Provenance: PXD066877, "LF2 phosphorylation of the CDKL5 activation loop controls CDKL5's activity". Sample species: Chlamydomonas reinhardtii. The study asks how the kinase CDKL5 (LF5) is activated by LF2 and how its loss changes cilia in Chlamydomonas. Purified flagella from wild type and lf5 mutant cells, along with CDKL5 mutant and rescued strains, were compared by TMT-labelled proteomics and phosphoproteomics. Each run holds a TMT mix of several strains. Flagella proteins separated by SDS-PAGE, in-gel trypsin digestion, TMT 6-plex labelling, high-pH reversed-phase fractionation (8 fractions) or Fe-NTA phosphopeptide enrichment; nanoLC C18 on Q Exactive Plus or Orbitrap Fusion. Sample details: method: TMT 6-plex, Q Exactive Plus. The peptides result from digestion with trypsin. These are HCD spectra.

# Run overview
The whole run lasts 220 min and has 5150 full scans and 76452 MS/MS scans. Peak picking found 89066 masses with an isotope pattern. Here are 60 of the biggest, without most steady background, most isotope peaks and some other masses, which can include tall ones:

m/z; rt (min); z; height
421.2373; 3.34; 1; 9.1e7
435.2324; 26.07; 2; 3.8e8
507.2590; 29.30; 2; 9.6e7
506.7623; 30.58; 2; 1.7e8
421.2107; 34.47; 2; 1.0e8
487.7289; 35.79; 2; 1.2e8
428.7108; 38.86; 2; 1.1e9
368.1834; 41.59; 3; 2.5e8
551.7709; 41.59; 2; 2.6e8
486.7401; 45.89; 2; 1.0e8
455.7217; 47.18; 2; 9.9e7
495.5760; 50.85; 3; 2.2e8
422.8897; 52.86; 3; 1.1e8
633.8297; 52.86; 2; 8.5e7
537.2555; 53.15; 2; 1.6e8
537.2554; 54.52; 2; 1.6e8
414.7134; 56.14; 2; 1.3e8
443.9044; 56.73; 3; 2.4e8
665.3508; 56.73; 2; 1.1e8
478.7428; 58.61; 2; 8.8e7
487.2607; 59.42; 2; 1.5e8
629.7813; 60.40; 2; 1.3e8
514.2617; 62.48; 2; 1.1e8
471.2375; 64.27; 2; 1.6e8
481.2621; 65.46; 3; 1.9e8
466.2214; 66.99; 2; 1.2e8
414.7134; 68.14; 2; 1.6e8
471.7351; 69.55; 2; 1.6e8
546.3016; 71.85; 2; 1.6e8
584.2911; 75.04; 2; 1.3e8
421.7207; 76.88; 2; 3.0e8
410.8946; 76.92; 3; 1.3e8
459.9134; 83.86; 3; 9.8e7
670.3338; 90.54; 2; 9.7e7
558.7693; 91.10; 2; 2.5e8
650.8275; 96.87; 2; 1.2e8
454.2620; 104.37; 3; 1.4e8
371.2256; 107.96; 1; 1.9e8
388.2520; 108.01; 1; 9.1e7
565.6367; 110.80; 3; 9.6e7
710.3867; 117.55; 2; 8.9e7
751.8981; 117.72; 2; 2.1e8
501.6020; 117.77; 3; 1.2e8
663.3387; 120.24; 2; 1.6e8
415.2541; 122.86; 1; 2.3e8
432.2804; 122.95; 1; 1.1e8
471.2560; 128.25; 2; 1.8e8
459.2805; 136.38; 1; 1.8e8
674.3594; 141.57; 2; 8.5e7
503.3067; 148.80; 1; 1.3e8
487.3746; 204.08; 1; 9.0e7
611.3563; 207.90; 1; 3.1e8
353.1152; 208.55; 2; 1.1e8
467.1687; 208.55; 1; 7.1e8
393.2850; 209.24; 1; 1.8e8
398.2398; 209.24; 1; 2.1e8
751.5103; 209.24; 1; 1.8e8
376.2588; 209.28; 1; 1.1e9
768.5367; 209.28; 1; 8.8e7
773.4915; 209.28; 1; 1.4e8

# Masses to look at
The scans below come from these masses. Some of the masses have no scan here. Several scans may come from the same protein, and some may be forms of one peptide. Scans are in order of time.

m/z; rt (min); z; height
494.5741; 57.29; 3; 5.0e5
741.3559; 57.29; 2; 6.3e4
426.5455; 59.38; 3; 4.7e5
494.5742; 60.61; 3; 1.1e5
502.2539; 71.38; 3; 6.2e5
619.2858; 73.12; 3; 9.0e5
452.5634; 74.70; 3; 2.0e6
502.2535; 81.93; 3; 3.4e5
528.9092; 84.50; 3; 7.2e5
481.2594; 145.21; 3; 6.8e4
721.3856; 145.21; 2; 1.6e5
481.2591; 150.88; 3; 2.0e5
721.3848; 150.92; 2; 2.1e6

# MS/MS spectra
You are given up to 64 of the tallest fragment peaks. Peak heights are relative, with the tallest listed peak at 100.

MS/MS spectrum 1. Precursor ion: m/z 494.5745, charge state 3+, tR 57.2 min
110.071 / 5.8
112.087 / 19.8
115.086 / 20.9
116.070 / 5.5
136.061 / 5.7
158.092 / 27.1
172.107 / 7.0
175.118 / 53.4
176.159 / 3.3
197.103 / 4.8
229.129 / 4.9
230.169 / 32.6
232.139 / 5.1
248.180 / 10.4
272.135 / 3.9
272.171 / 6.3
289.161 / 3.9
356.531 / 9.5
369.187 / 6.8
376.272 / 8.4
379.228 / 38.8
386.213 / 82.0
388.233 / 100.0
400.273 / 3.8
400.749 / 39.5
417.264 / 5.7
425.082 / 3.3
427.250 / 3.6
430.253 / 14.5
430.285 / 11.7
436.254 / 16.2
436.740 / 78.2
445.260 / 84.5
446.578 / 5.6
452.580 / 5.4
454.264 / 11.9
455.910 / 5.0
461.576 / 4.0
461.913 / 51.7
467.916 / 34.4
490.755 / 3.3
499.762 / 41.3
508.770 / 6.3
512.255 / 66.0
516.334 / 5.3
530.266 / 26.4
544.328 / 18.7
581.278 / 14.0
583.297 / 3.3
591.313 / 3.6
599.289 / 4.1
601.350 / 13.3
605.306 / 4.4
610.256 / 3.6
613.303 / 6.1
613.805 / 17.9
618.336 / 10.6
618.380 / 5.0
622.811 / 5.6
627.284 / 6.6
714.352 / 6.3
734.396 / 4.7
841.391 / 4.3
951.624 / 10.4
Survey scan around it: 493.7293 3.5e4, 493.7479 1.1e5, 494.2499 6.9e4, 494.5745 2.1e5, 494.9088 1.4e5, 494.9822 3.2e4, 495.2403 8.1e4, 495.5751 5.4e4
Rank 1: (tmt)-GGTVGRDGS(ph)PGGR
Estimated probability: 99%
Peak labels: 112.09 (immonium R-NH3), 158.09 (y1-NH3), 175.12 (y1), 230.17 (intact tag), 232.14 (y2), 272.14 (y3-NH3), 289.16 (y3), 369.19 (y4-NH3), 379.23 (b6^2), 386.21 (y4), 417.26 (a3), 427.25 (b3-H2O), 436.74 (b7^2), 445.26 (b3), 461.91 (parent-H3PO4^3), 499.76 (b9-H3PO4^2), 512.26 (y6-H3PO4), 516.33 (a4), 544.33 (b4), 601.35 (b5), 605.31 (b12-H3PO4^2), 627.28 (y7-H3PO4)

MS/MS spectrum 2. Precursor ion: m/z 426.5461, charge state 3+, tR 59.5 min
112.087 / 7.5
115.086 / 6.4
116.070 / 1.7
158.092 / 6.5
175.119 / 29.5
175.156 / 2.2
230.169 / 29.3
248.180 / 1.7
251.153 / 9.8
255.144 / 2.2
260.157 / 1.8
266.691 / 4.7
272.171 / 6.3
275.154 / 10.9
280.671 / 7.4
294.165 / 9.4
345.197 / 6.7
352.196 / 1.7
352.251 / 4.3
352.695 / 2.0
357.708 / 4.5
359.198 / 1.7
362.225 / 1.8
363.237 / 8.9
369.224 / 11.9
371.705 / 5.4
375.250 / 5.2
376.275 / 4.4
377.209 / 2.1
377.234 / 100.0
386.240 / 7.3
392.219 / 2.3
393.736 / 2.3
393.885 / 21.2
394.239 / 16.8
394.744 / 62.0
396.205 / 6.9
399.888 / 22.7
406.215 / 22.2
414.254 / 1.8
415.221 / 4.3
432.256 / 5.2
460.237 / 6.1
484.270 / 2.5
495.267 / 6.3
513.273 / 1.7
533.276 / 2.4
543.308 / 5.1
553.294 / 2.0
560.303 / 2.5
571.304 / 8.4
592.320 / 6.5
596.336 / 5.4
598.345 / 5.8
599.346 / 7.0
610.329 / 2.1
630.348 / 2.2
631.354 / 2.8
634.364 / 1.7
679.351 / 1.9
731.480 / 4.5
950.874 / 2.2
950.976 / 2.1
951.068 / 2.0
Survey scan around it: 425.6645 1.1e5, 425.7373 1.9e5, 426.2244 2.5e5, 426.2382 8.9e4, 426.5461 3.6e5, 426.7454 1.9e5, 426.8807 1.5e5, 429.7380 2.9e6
Rank 1: (tmt)-DRSPGS(ph)PPR
Estimated probability: 90%
Alternative assignments: (tmt)-DRS(ph)PGSPPR (5%)
The site of the modification is ambiguous.
Peak labels, taking the likeliest candidate: 112.09 (immonium R-NH3), 158.09 (y1-NH3), 175.12 (y1), 230.17 (intact tag), 251.15 (b2^2), 255.14 (y2-NH3), 272.17 (y2), 345.20 (b1), 352.20 (y3-NH3), 369.22 (y3), 371.71 (b5^2), 393.89 (parent-H3PO4^3), 406.22 (b6-H3PO4^2), 484.27 (b2-NH3), 495.27 (y5-H3PO4), 571.30 (b3-NH3), 592.32 (y6-H3PO4), 679.35 (y7-H3PO4)

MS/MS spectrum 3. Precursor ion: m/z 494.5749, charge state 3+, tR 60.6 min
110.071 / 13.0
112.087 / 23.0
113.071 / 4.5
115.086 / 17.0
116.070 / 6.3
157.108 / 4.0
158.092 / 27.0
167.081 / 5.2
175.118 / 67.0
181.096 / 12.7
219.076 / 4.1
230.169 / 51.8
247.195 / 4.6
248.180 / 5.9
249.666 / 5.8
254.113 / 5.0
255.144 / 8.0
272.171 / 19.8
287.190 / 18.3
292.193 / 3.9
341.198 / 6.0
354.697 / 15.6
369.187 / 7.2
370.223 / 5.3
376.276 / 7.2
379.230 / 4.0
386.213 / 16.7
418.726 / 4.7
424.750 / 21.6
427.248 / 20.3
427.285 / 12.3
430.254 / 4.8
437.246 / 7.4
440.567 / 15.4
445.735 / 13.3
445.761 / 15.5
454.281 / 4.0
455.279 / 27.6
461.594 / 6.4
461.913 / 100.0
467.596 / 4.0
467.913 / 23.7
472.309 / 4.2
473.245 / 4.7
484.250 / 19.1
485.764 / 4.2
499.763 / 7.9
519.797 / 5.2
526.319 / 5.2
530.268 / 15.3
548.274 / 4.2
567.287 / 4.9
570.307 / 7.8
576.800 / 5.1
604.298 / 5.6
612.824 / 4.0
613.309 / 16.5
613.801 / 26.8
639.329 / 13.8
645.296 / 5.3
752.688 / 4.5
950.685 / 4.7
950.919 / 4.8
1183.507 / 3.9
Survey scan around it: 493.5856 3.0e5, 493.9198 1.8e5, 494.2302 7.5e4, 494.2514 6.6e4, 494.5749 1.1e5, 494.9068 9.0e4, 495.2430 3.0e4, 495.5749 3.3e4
Rank 1: (tmt)-GGT(ph)VGRDGSPGGR
Estimated probability: 99%
Peak labels: 112.09 (immonium R-NH3), 157.11 (y1-H2O), 158.09 (y1-NH3), 175.12 (y1), 230.17 (intact tag), 287.19 (b1), 369.19 (y4-NH3), 370.22 (b6-H3PO4^2), 386.21 (y4), 427.25 (b3-H3PO4), 461.91 (parent-H3PO4^3), 473.25 (y5), 499.76 (b9-H3PO4^2), 526.32 (b4-H3PO4), 530.27 (y6), 576.80 (b11-H3PO4^2), 645.30 (y7)

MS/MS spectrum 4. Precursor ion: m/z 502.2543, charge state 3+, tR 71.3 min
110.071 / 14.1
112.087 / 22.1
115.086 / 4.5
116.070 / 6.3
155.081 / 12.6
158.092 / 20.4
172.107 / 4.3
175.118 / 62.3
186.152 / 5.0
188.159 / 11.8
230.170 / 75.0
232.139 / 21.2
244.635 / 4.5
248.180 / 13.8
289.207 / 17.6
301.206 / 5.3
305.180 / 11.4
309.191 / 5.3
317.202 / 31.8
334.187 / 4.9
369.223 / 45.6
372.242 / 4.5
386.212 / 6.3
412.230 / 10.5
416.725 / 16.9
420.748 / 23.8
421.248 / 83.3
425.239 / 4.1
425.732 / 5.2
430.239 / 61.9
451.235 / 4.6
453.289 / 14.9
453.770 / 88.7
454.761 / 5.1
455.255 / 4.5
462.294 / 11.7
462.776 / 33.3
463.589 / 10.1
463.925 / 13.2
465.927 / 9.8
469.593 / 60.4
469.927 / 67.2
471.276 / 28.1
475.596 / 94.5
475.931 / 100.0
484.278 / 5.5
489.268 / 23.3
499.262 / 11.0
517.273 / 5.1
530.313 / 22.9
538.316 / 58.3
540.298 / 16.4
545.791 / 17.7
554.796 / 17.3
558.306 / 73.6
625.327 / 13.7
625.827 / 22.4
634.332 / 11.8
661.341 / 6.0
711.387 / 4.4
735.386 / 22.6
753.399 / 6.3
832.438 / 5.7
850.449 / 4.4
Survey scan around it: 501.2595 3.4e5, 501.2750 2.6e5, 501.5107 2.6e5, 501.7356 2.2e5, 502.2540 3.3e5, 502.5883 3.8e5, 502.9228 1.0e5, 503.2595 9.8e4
Rank 1: (tmt)-SPGSPPRS(ph)PTGR
Estimated probability: 95%
Alternative assignments: (tmt)-SPGS(ph)PPRSPTGR (5%)
The site of the modification is ambiguous.
Peak labels, taking the likeliest candidate: 112.09 (immonium R-NH3), 158.09 (y1-NH3), 175.12 (y1), 230.17 (intact tag), 232.14 (y2), 289.21 (a1), 317.20 (b1), 412.23 (y4-H2O), 425.24 (y8-H3PO4^2), 430.24 (y4), 454.76 (b7^2), 469.59 (parent-H3PO4^3), 469.93 (parent-H3PO4^3 M+1), 471.28 (b3), 489.27 (b8-H3PO4^2), 499.26 (y5-H3PO4), 530.31 (a4), 540.30 (b4-H2O), 545.79 (y11-H3PO4^2), 558.31 (b4)

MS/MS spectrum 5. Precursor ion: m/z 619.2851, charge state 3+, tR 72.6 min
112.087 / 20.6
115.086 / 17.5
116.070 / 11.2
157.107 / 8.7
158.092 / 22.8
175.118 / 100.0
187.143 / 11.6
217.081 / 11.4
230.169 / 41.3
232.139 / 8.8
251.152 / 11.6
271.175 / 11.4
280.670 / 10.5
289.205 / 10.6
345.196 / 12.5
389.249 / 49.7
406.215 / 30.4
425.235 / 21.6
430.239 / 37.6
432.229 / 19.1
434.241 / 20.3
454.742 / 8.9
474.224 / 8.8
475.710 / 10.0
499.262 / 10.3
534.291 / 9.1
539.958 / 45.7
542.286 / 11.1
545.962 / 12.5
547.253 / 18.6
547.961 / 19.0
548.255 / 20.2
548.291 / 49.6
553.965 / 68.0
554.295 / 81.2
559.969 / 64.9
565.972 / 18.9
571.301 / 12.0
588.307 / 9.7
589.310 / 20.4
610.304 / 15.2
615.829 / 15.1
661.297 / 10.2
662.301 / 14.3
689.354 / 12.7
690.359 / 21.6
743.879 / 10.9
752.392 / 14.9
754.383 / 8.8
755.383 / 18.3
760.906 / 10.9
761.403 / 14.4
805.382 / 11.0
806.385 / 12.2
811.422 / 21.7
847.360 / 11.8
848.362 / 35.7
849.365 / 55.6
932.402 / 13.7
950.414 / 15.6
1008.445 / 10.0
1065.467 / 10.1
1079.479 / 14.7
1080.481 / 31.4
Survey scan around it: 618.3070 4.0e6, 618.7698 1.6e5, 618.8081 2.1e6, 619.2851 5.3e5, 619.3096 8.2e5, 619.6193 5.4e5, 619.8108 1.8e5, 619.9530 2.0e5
Compared with scan 4, this peptide measures about 351.09 Da heavier. Recurring here: scan 4's y1, y2 and y4.
Rank 1: (tmt)-DRSPGS(ph)PPRS(ph)PTGR
Estimated probability: 95%
Peak labels: 112.09 (immonium R-NH3), 157.11 (y1-H2O), 158.09 (y1-NH3), 175.12 (y1), 230.17 (intact tag), 232.14 (y2), 251.15 (b2^2), 345.20 (b1), 406.22 (b6-H3PO4^2), 425.24 (y8-H3PO4^2), 430.24 (y4), 454.74 (b7-H3PO4^2), 474.22 (y8^2), 499.26 (y5-H3PO4), 571.30 (b3-NH3), 811.42 (b6-H3PO4)
Probable co-eluting peptide: (tmt)-SDDNADTIR/2 at m/z 618.31, with 389.25 (y3), 432.23 (b2), 547.25 (b3), 661.30 (b4), 689.35 (y6), 847.36 (b6)

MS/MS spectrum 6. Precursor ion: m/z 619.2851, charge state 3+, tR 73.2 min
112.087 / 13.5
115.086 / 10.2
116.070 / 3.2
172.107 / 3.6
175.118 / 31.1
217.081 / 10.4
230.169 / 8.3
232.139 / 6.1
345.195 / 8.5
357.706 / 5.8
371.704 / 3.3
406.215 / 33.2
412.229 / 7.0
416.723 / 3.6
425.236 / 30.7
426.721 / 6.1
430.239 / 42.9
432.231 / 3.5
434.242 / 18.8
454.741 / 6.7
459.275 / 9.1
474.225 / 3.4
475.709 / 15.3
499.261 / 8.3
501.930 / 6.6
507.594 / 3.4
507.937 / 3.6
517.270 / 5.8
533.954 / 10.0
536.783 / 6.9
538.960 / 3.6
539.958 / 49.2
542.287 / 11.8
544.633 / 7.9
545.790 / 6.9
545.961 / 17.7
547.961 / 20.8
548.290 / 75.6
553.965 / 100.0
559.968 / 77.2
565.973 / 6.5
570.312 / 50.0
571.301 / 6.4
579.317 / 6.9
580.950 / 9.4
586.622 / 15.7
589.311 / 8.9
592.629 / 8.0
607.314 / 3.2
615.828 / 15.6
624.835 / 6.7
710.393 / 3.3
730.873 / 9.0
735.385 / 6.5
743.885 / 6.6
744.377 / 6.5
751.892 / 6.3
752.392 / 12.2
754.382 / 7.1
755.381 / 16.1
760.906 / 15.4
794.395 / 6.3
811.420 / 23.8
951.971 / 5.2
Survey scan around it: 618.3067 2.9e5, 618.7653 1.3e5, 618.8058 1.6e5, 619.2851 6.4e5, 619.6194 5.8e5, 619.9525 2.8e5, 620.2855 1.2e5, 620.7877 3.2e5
Same precursor as scan 5. Recurring here: that scan's b1, y1, y2, y4 and y8^2.
Rank 1: (tmt)-DRSPGS(ph)PPRS(ph)PTGR
Estimated probability: 90%
Peak labels: 112.09 (immonium R-NH3), 175.12 (y1), 230.17 (intact tag), 232.14 (y2), 345.20 (b1), 371.70 (b5^2), 406.22 (b6-H3PO4^2), 412.23 (y4-H2O), 425.24 (y8-H3PO4^2), 430.24 (y4), 454.74 (b7-H3PO4^2), 474.23 (y8^2), 499.26 (y5-H3PO4), 570.31 (b3-H2O), 571.30 (b3-NH3), 586.62 (parent-H3PO4^3), 811.42 (b6-H3PO4)

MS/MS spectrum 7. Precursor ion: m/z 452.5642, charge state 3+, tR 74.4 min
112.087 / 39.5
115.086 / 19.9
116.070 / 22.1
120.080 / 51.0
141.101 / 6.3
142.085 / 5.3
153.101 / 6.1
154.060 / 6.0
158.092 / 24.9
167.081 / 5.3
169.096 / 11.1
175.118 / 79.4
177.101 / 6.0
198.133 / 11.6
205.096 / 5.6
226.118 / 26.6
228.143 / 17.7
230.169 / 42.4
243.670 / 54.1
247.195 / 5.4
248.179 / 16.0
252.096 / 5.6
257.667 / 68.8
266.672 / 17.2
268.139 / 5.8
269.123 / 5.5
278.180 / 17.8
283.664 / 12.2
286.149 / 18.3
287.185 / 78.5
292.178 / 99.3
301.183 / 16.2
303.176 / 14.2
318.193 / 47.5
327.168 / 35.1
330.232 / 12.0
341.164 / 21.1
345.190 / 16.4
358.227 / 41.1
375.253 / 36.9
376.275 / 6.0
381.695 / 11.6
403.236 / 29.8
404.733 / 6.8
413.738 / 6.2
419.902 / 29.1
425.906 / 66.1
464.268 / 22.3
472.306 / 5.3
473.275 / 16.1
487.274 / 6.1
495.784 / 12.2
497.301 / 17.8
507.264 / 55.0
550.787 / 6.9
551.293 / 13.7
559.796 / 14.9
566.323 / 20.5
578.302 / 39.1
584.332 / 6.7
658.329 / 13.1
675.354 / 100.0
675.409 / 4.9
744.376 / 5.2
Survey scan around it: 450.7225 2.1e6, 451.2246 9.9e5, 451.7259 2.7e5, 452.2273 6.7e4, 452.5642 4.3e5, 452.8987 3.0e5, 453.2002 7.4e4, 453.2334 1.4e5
Rank 1: (tmt)-QRS(ph)PAGFQR
Estimated probability: 99%
Peak labels: 112.09 (immonium R-NH3), 120.08 (immonium F), 141.10 (PA-CO internal), 158.09 (y1-NH3), 169.10 (PA internal), 175.12 (y1), 177.10 (GF-CO internal), 205.10 (GF internal), 226.12 (PAG internal), 230.17 (intact tag), 257.67 (b2^2), 286.15 (y2-NH3), 292.18 (b3-H3PO4^2), 303.18 (y2), 330.23 (a1), 341.16 (b3^2), 358.23 (b1), 404.73 (b6-H3PO4^2), 419.90 (parent-H3PO4^3), 497.30 (b2-NH3), 507.26 (y4), 578.30 (y5), 658.33 (y6-NH3), 675.35 (y6), 744.38 (y7-H3PO4)

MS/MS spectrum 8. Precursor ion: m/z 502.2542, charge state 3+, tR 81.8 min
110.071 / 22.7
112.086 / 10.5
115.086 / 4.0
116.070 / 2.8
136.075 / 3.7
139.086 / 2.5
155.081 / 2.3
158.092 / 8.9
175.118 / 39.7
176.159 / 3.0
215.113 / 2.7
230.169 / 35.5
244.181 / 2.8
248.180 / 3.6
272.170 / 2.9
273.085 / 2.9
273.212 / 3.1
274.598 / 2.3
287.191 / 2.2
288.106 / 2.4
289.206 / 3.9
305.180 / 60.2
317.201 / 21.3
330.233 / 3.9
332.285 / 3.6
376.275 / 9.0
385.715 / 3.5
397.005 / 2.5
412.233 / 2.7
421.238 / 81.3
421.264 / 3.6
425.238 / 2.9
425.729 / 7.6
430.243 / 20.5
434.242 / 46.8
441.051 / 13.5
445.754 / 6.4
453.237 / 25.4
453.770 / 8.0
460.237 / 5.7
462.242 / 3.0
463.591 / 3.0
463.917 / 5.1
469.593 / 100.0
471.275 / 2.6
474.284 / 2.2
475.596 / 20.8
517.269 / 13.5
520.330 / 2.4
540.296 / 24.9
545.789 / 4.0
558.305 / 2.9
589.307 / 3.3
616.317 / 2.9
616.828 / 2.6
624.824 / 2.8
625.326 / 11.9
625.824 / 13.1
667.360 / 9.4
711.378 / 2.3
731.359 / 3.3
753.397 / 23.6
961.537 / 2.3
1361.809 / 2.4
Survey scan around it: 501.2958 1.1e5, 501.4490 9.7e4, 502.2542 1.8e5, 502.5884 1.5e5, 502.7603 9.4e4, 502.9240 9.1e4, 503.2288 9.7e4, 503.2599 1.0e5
Same precursor as scan 4, but 11 min later. A modification may sit on another residue here, which would move the fragments between the two sites. The peaks in common include that scan's b1, b3, y1 and y4.
Rank 1: (tmt)-SPGS(ph)PPRSPTGR
Estimated probability: 99%
Peak labels: 112.09 (immonium R-NH3), 155.08 (PG internal), 158.09 (y1-NH3), 175.12 (y1), 215.11 (y2-NH3), 230.17 (intact tag), 289.21 (a1), 317.20 (b1), 385.72 (y7^2), 412.23 (y4-H2O), 425.24 (y8-H2O^2), 425.73 (y8-NH3^2), 430.24 (y4), 434.24 (y8^2), 445.75 (b7-H3PO4^2), 469.59 (parent-H3PO4^3), 471.28 (b3), 517.27 (y5), 540.30 (b4-H3PO4), 545.79 (y11-H3PO4^2), 616.83 (b11-H3PO4^2), 753.40 (y7-NH3)

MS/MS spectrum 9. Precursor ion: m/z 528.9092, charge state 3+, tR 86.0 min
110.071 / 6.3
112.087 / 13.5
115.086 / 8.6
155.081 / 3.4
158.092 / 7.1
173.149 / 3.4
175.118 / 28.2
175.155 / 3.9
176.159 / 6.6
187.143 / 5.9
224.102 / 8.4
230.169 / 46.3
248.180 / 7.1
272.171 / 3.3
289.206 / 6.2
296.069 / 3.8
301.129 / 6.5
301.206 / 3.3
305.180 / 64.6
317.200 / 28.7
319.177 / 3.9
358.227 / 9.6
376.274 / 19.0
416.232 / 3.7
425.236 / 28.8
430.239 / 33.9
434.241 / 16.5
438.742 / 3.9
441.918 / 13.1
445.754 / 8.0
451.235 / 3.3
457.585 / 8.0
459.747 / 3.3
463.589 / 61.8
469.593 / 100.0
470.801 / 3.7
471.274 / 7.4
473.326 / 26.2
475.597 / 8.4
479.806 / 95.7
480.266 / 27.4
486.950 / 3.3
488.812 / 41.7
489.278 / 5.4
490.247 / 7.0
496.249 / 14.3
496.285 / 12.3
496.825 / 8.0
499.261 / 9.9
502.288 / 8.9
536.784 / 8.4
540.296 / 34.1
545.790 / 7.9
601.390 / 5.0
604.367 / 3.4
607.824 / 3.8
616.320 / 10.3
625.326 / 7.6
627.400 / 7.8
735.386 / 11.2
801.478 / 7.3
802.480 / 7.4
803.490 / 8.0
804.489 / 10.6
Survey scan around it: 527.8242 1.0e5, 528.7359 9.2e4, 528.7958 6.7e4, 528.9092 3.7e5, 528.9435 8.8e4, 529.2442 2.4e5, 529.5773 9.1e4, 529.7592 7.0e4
Against scan 4, the neutral mass is about 79.96 Da heavier. Recurring here: scan 4's b1, b3, y1 and y4.
Rank 1: (tmt)-SPGS(ph)PPRS(ph)PTGR
Estimated probability: 95%
Peak labels: 112.09 (immonium R-NH3), 158.09 (y1-NH3), 175.12 (y1), 230.17 (intact tag), 289.21 (a1), 317.20 (b1), 425.24 (y8-H3PO4^2), 430.24 (y4), 445.75 (b7-H3PO4^2), 471.27 (b3), 496.25 (parent-H3PO4^3), 499.26 (y5-H3PO4), 540.30 (b4-H3PO4)

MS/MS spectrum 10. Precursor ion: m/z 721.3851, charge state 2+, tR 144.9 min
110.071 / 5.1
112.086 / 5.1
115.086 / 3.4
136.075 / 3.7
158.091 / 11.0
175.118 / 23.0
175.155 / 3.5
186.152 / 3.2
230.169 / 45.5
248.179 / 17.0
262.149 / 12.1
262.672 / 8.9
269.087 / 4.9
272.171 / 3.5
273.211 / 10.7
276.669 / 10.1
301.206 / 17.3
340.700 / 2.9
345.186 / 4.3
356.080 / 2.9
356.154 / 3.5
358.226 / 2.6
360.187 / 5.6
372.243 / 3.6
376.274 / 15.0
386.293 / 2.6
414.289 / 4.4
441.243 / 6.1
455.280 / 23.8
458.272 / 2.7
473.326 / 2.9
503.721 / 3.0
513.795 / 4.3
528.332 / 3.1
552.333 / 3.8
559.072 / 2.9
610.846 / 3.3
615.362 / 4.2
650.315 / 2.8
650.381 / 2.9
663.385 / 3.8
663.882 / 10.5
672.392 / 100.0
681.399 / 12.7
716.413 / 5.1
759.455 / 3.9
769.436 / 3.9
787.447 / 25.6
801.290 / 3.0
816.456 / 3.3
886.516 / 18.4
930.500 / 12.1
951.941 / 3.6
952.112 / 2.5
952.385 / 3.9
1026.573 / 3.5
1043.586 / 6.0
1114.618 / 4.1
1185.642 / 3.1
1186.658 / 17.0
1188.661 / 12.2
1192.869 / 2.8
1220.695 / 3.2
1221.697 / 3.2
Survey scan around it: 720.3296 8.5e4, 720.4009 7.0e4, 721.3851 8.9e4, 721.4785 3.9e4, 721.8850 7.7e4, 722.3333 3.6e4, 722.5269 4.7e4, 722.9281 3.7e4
Rank 1: (tmt)-AINSTAVLT(ph)SR
Estimated probability: 85%
Alternative assignments: (tmt)-AINSTAVLTS(ph)R (10%)
The site of the modification is ambiguous.
Peak labels, taking the likeliest candidate: 112.09 (immonium R-NH3), 158.09 (y1-NH3), 175.12 (y1), 230.17 (intact tag), 262.15 (y2), 273.21 (a1), 301.21 (b1), 345.19 (y3-H3PO4), 386.29 (a2), 414.29 (b2), 458.27 (y4-H3PO4), 528.33 (b3), 615.36 (b4), 672.39 (parent-H3PO4^2), 716.41 (b5), 759.46 (a6), 769.44 (b6-H2O), 787.45 (b6), 816.46 (y8-H3PO4), 886.52 (b7), 930.50 (y9-H3PO4), 1043.59 (y10-H3PO4)

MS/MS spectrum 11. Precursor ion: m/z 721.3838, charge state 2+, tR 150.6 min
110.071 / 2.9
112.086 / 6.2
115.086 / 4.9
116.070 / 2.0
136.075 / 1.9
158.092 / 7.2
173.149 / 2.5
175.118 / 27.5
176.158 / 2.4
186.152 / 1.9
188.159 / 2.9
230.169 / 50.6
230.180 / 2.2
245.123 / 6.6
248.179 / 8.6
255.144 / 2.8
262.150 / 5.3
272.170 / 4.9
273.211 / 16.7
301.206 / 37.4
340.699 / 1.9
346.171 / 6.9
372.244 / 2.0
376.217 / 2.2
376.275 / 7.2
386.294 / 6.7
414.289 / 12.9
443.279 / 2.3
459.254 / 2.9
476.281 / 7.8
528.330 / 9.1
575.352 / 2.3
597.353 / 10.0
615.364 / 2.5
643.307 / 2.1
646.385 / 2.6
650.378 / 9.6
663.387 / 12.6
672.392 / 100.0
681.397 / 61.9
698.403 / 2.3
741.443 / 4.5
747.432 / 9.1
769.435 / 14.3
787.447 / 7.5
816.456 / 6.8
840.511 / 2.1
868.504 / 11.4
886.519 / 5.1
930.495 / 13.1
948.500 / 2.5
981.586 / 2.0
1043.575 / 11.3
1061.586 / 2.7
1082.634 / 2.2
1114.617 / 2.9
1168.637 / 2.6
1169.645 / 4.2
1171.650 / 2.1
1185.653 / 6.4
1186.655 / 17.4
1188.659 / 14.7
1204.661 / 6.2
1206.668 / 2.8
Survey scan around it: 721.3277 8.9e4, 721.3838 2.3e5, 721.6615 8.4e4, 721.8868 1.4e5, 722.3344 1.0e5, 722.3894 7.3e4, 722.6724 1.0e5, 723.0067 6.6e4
Same precursor as scan 10, but 6 min later. A modification may sit on another residue here, which would move the fragments between the two sites. The peaks in common include that scan's b1, b2, b3, y1 and y2.
Rank 1: (tmt)-AINS(ph)TAVLTSR
Estimated probability: 80%
Alternative assignments: (tmt)-AINST(ph)AVLTSR (20%)
The site of the modification is ambiguous.
Peak labels, taking the likeliest candidate: 112.09 (immonium R-NH3), 158.09 (y1-NH3), 175.12 (y1), 230.17 (intact tag), 245.12 (y2-NH3), 262.15 (y2), 273.21 (a1), 301.21 (b1), 346.17 (y3-NH3), 386.29 (a2), 414.29 (b2), 459.25 (y4-NH3), 476.28 (y4), 528.33 (b3), 575.35 (y5), 597.35 (b4-H3PO4), 646.39 (y6), 672.39 (parent-H3PO4^2), 698.40 (b5-H3PO4), 747.43 (y7), 769.44 (b6-H3PO4), 816.46 (y8-H3PO4), 868.50 (b7-H3PO4), 930.50 (y9-H3PO4), 981.59 (b8-H3PO4), 1043.58 (y10-H3PO4), 1082.63 (b9-H3PO4)

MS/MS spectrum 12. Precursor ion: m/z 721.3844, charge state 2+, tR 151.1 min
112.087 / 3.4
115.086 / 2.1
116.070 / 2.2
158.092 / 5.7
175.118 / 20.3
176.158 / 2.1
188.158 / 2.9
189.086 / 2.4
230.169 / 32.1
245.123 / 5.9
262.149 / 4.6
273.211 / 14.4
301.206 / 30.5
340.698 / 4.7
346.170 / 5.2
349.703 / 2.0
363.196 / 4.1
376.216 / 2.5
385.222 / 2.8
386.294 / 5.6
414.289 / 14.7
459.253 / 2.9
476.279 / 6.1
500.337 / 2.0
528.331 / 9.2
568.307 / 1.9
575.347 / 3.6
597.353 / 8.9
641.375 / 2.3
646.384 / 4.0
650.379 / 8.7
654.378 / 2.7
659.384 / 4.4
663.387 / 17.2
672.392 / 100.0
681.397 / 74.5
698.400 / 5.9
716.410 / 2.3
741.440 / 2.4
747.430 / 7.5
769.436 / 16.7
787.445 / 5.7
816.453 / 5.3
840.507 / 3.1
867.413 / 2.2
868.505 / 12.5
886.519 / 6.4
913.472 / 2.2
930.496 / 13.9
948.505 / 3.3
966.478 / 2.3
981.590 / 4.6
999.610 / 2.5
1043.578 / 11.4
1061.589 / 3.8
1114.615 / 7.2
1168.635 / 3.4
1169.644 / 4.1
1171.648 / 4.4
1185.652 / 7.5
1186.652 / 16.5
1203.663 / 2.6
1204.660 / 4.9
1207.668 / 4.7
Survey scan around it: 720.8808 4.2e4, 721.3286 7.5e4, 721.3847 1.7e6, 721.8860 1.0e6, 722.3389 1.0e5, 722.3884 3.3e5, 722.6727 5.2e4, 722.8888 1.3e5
The same precursor as scan 10, but 6 min later. A modification may sit on another residue here, which would move the fragments between the two sites. Shared peaks include scan 10's b1, b2, b3, y1 and y2.
Rank 1: (tmt)-AINS(ph)TAVLTSR
Estimated probability: 98%
Peak labels: 112.09 (immonium R-NH3), 158.09 (y1-NH3), 175.12 (y1), 189.09 (TS internal), 230.17 (intact tag), 245.12 (y2-NH3), 262.15 (y2), 273.21 (a1), 301.21 (b1), 346.17 (y3-NH3), 363.20 (y3), 386.29 (a2), 414.29 (b2), 459.25 (y4-NH3), 476.28 (y4), 500.34 (a3), 528.33 (b3), 575.35 (y5), 597.35 (b4-H3PO4), 646.38 (y6), 672.39 (parent-H3PO4^2), 698.40 (b5-H3PO4), 747.43 (y7), 769.44 (b6-H3PO4), 816.45 (y8-H3PO4), 867.41 (b6), 868.51 (b7-H3PO4), 930.50 (y9-H3PO4), 966.48 (b7), 981.59 (b8-H3PO4), 1043.58 (y10-H3PO4)

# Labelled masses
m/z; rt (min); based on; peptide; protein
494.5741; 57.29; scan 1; (tmt)-GGTVGRDGS(ph)PGGR; Uncharacterized protein (A0A2K3CVH4)
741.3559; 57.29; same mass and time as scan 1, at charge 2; (tmt)-GGTVGRDGS(ph)PGGR; Uncharacterized protein (A0A2K3CVH4)
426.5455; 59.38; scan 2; (tmt)-DRSPGS(ph)PPR (site uncertain); Uncharacterized protein (A0A2K3CVH4)
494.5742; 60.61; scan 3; (tmt)-GGT(ph)VGRDGSPGGR; Uncharacterized protein (A0A2K3CVH4)
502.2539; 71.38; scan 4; (tmt)-SPGSPPRS(ph)PTGR (site uncertain); Uncharacterized protein (A0A2K3CVH4)
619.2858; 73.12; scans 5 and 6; (tmt)-DRSPGS(ph)PPRS(ph)PTGR; Uncharacterized protein (A0A2K3CVH4)
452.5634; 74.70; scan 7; (tmt)-QRS(ph)PAGFQR; Uncharacterized protein (A0A2K3CVH4)
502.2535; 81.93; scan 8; (tmt)-SPGS(ph)PPRSPTGR; Uncharacterized protein (A0A2K3CVH4)
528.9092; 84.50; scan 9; (tmt)-SPGS(ph)PPRS(ph)PTGR; Uncharacterized protein (A0A2K3CVH4)
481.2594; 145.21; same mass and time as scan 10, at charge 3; (tmt)-AINSTAVLT(ph)SR (site uncertain); Uncharacterized protein (A0A2K3CVH4)
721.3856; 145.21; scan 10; (tmt)-AINSTAVLT(ph)SR (site uncertain); Uncharacterized protein (A0A2K3CVH4)
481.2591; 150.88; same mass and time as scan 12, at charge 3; (tmt)-AINS(ph)TAVLTSR; Uncharacterized protein (A0A2K3CVH4)
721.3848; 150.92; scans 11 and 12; (tmt)-AINS(ph)TAVLTSR; Uncharacterized protein (A0A2K3CVH4)

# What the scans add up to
- Scans 1, 2, 3, 4, 5, 6, 7, 8, 9, 10, 11 and 12: 6 peptides of Uncharacterized protein (CHLRE_16g674600v5, A0A2K3CVH4). These scans cover residues 306-327, 346-359 and 474-484 of its 652 residues.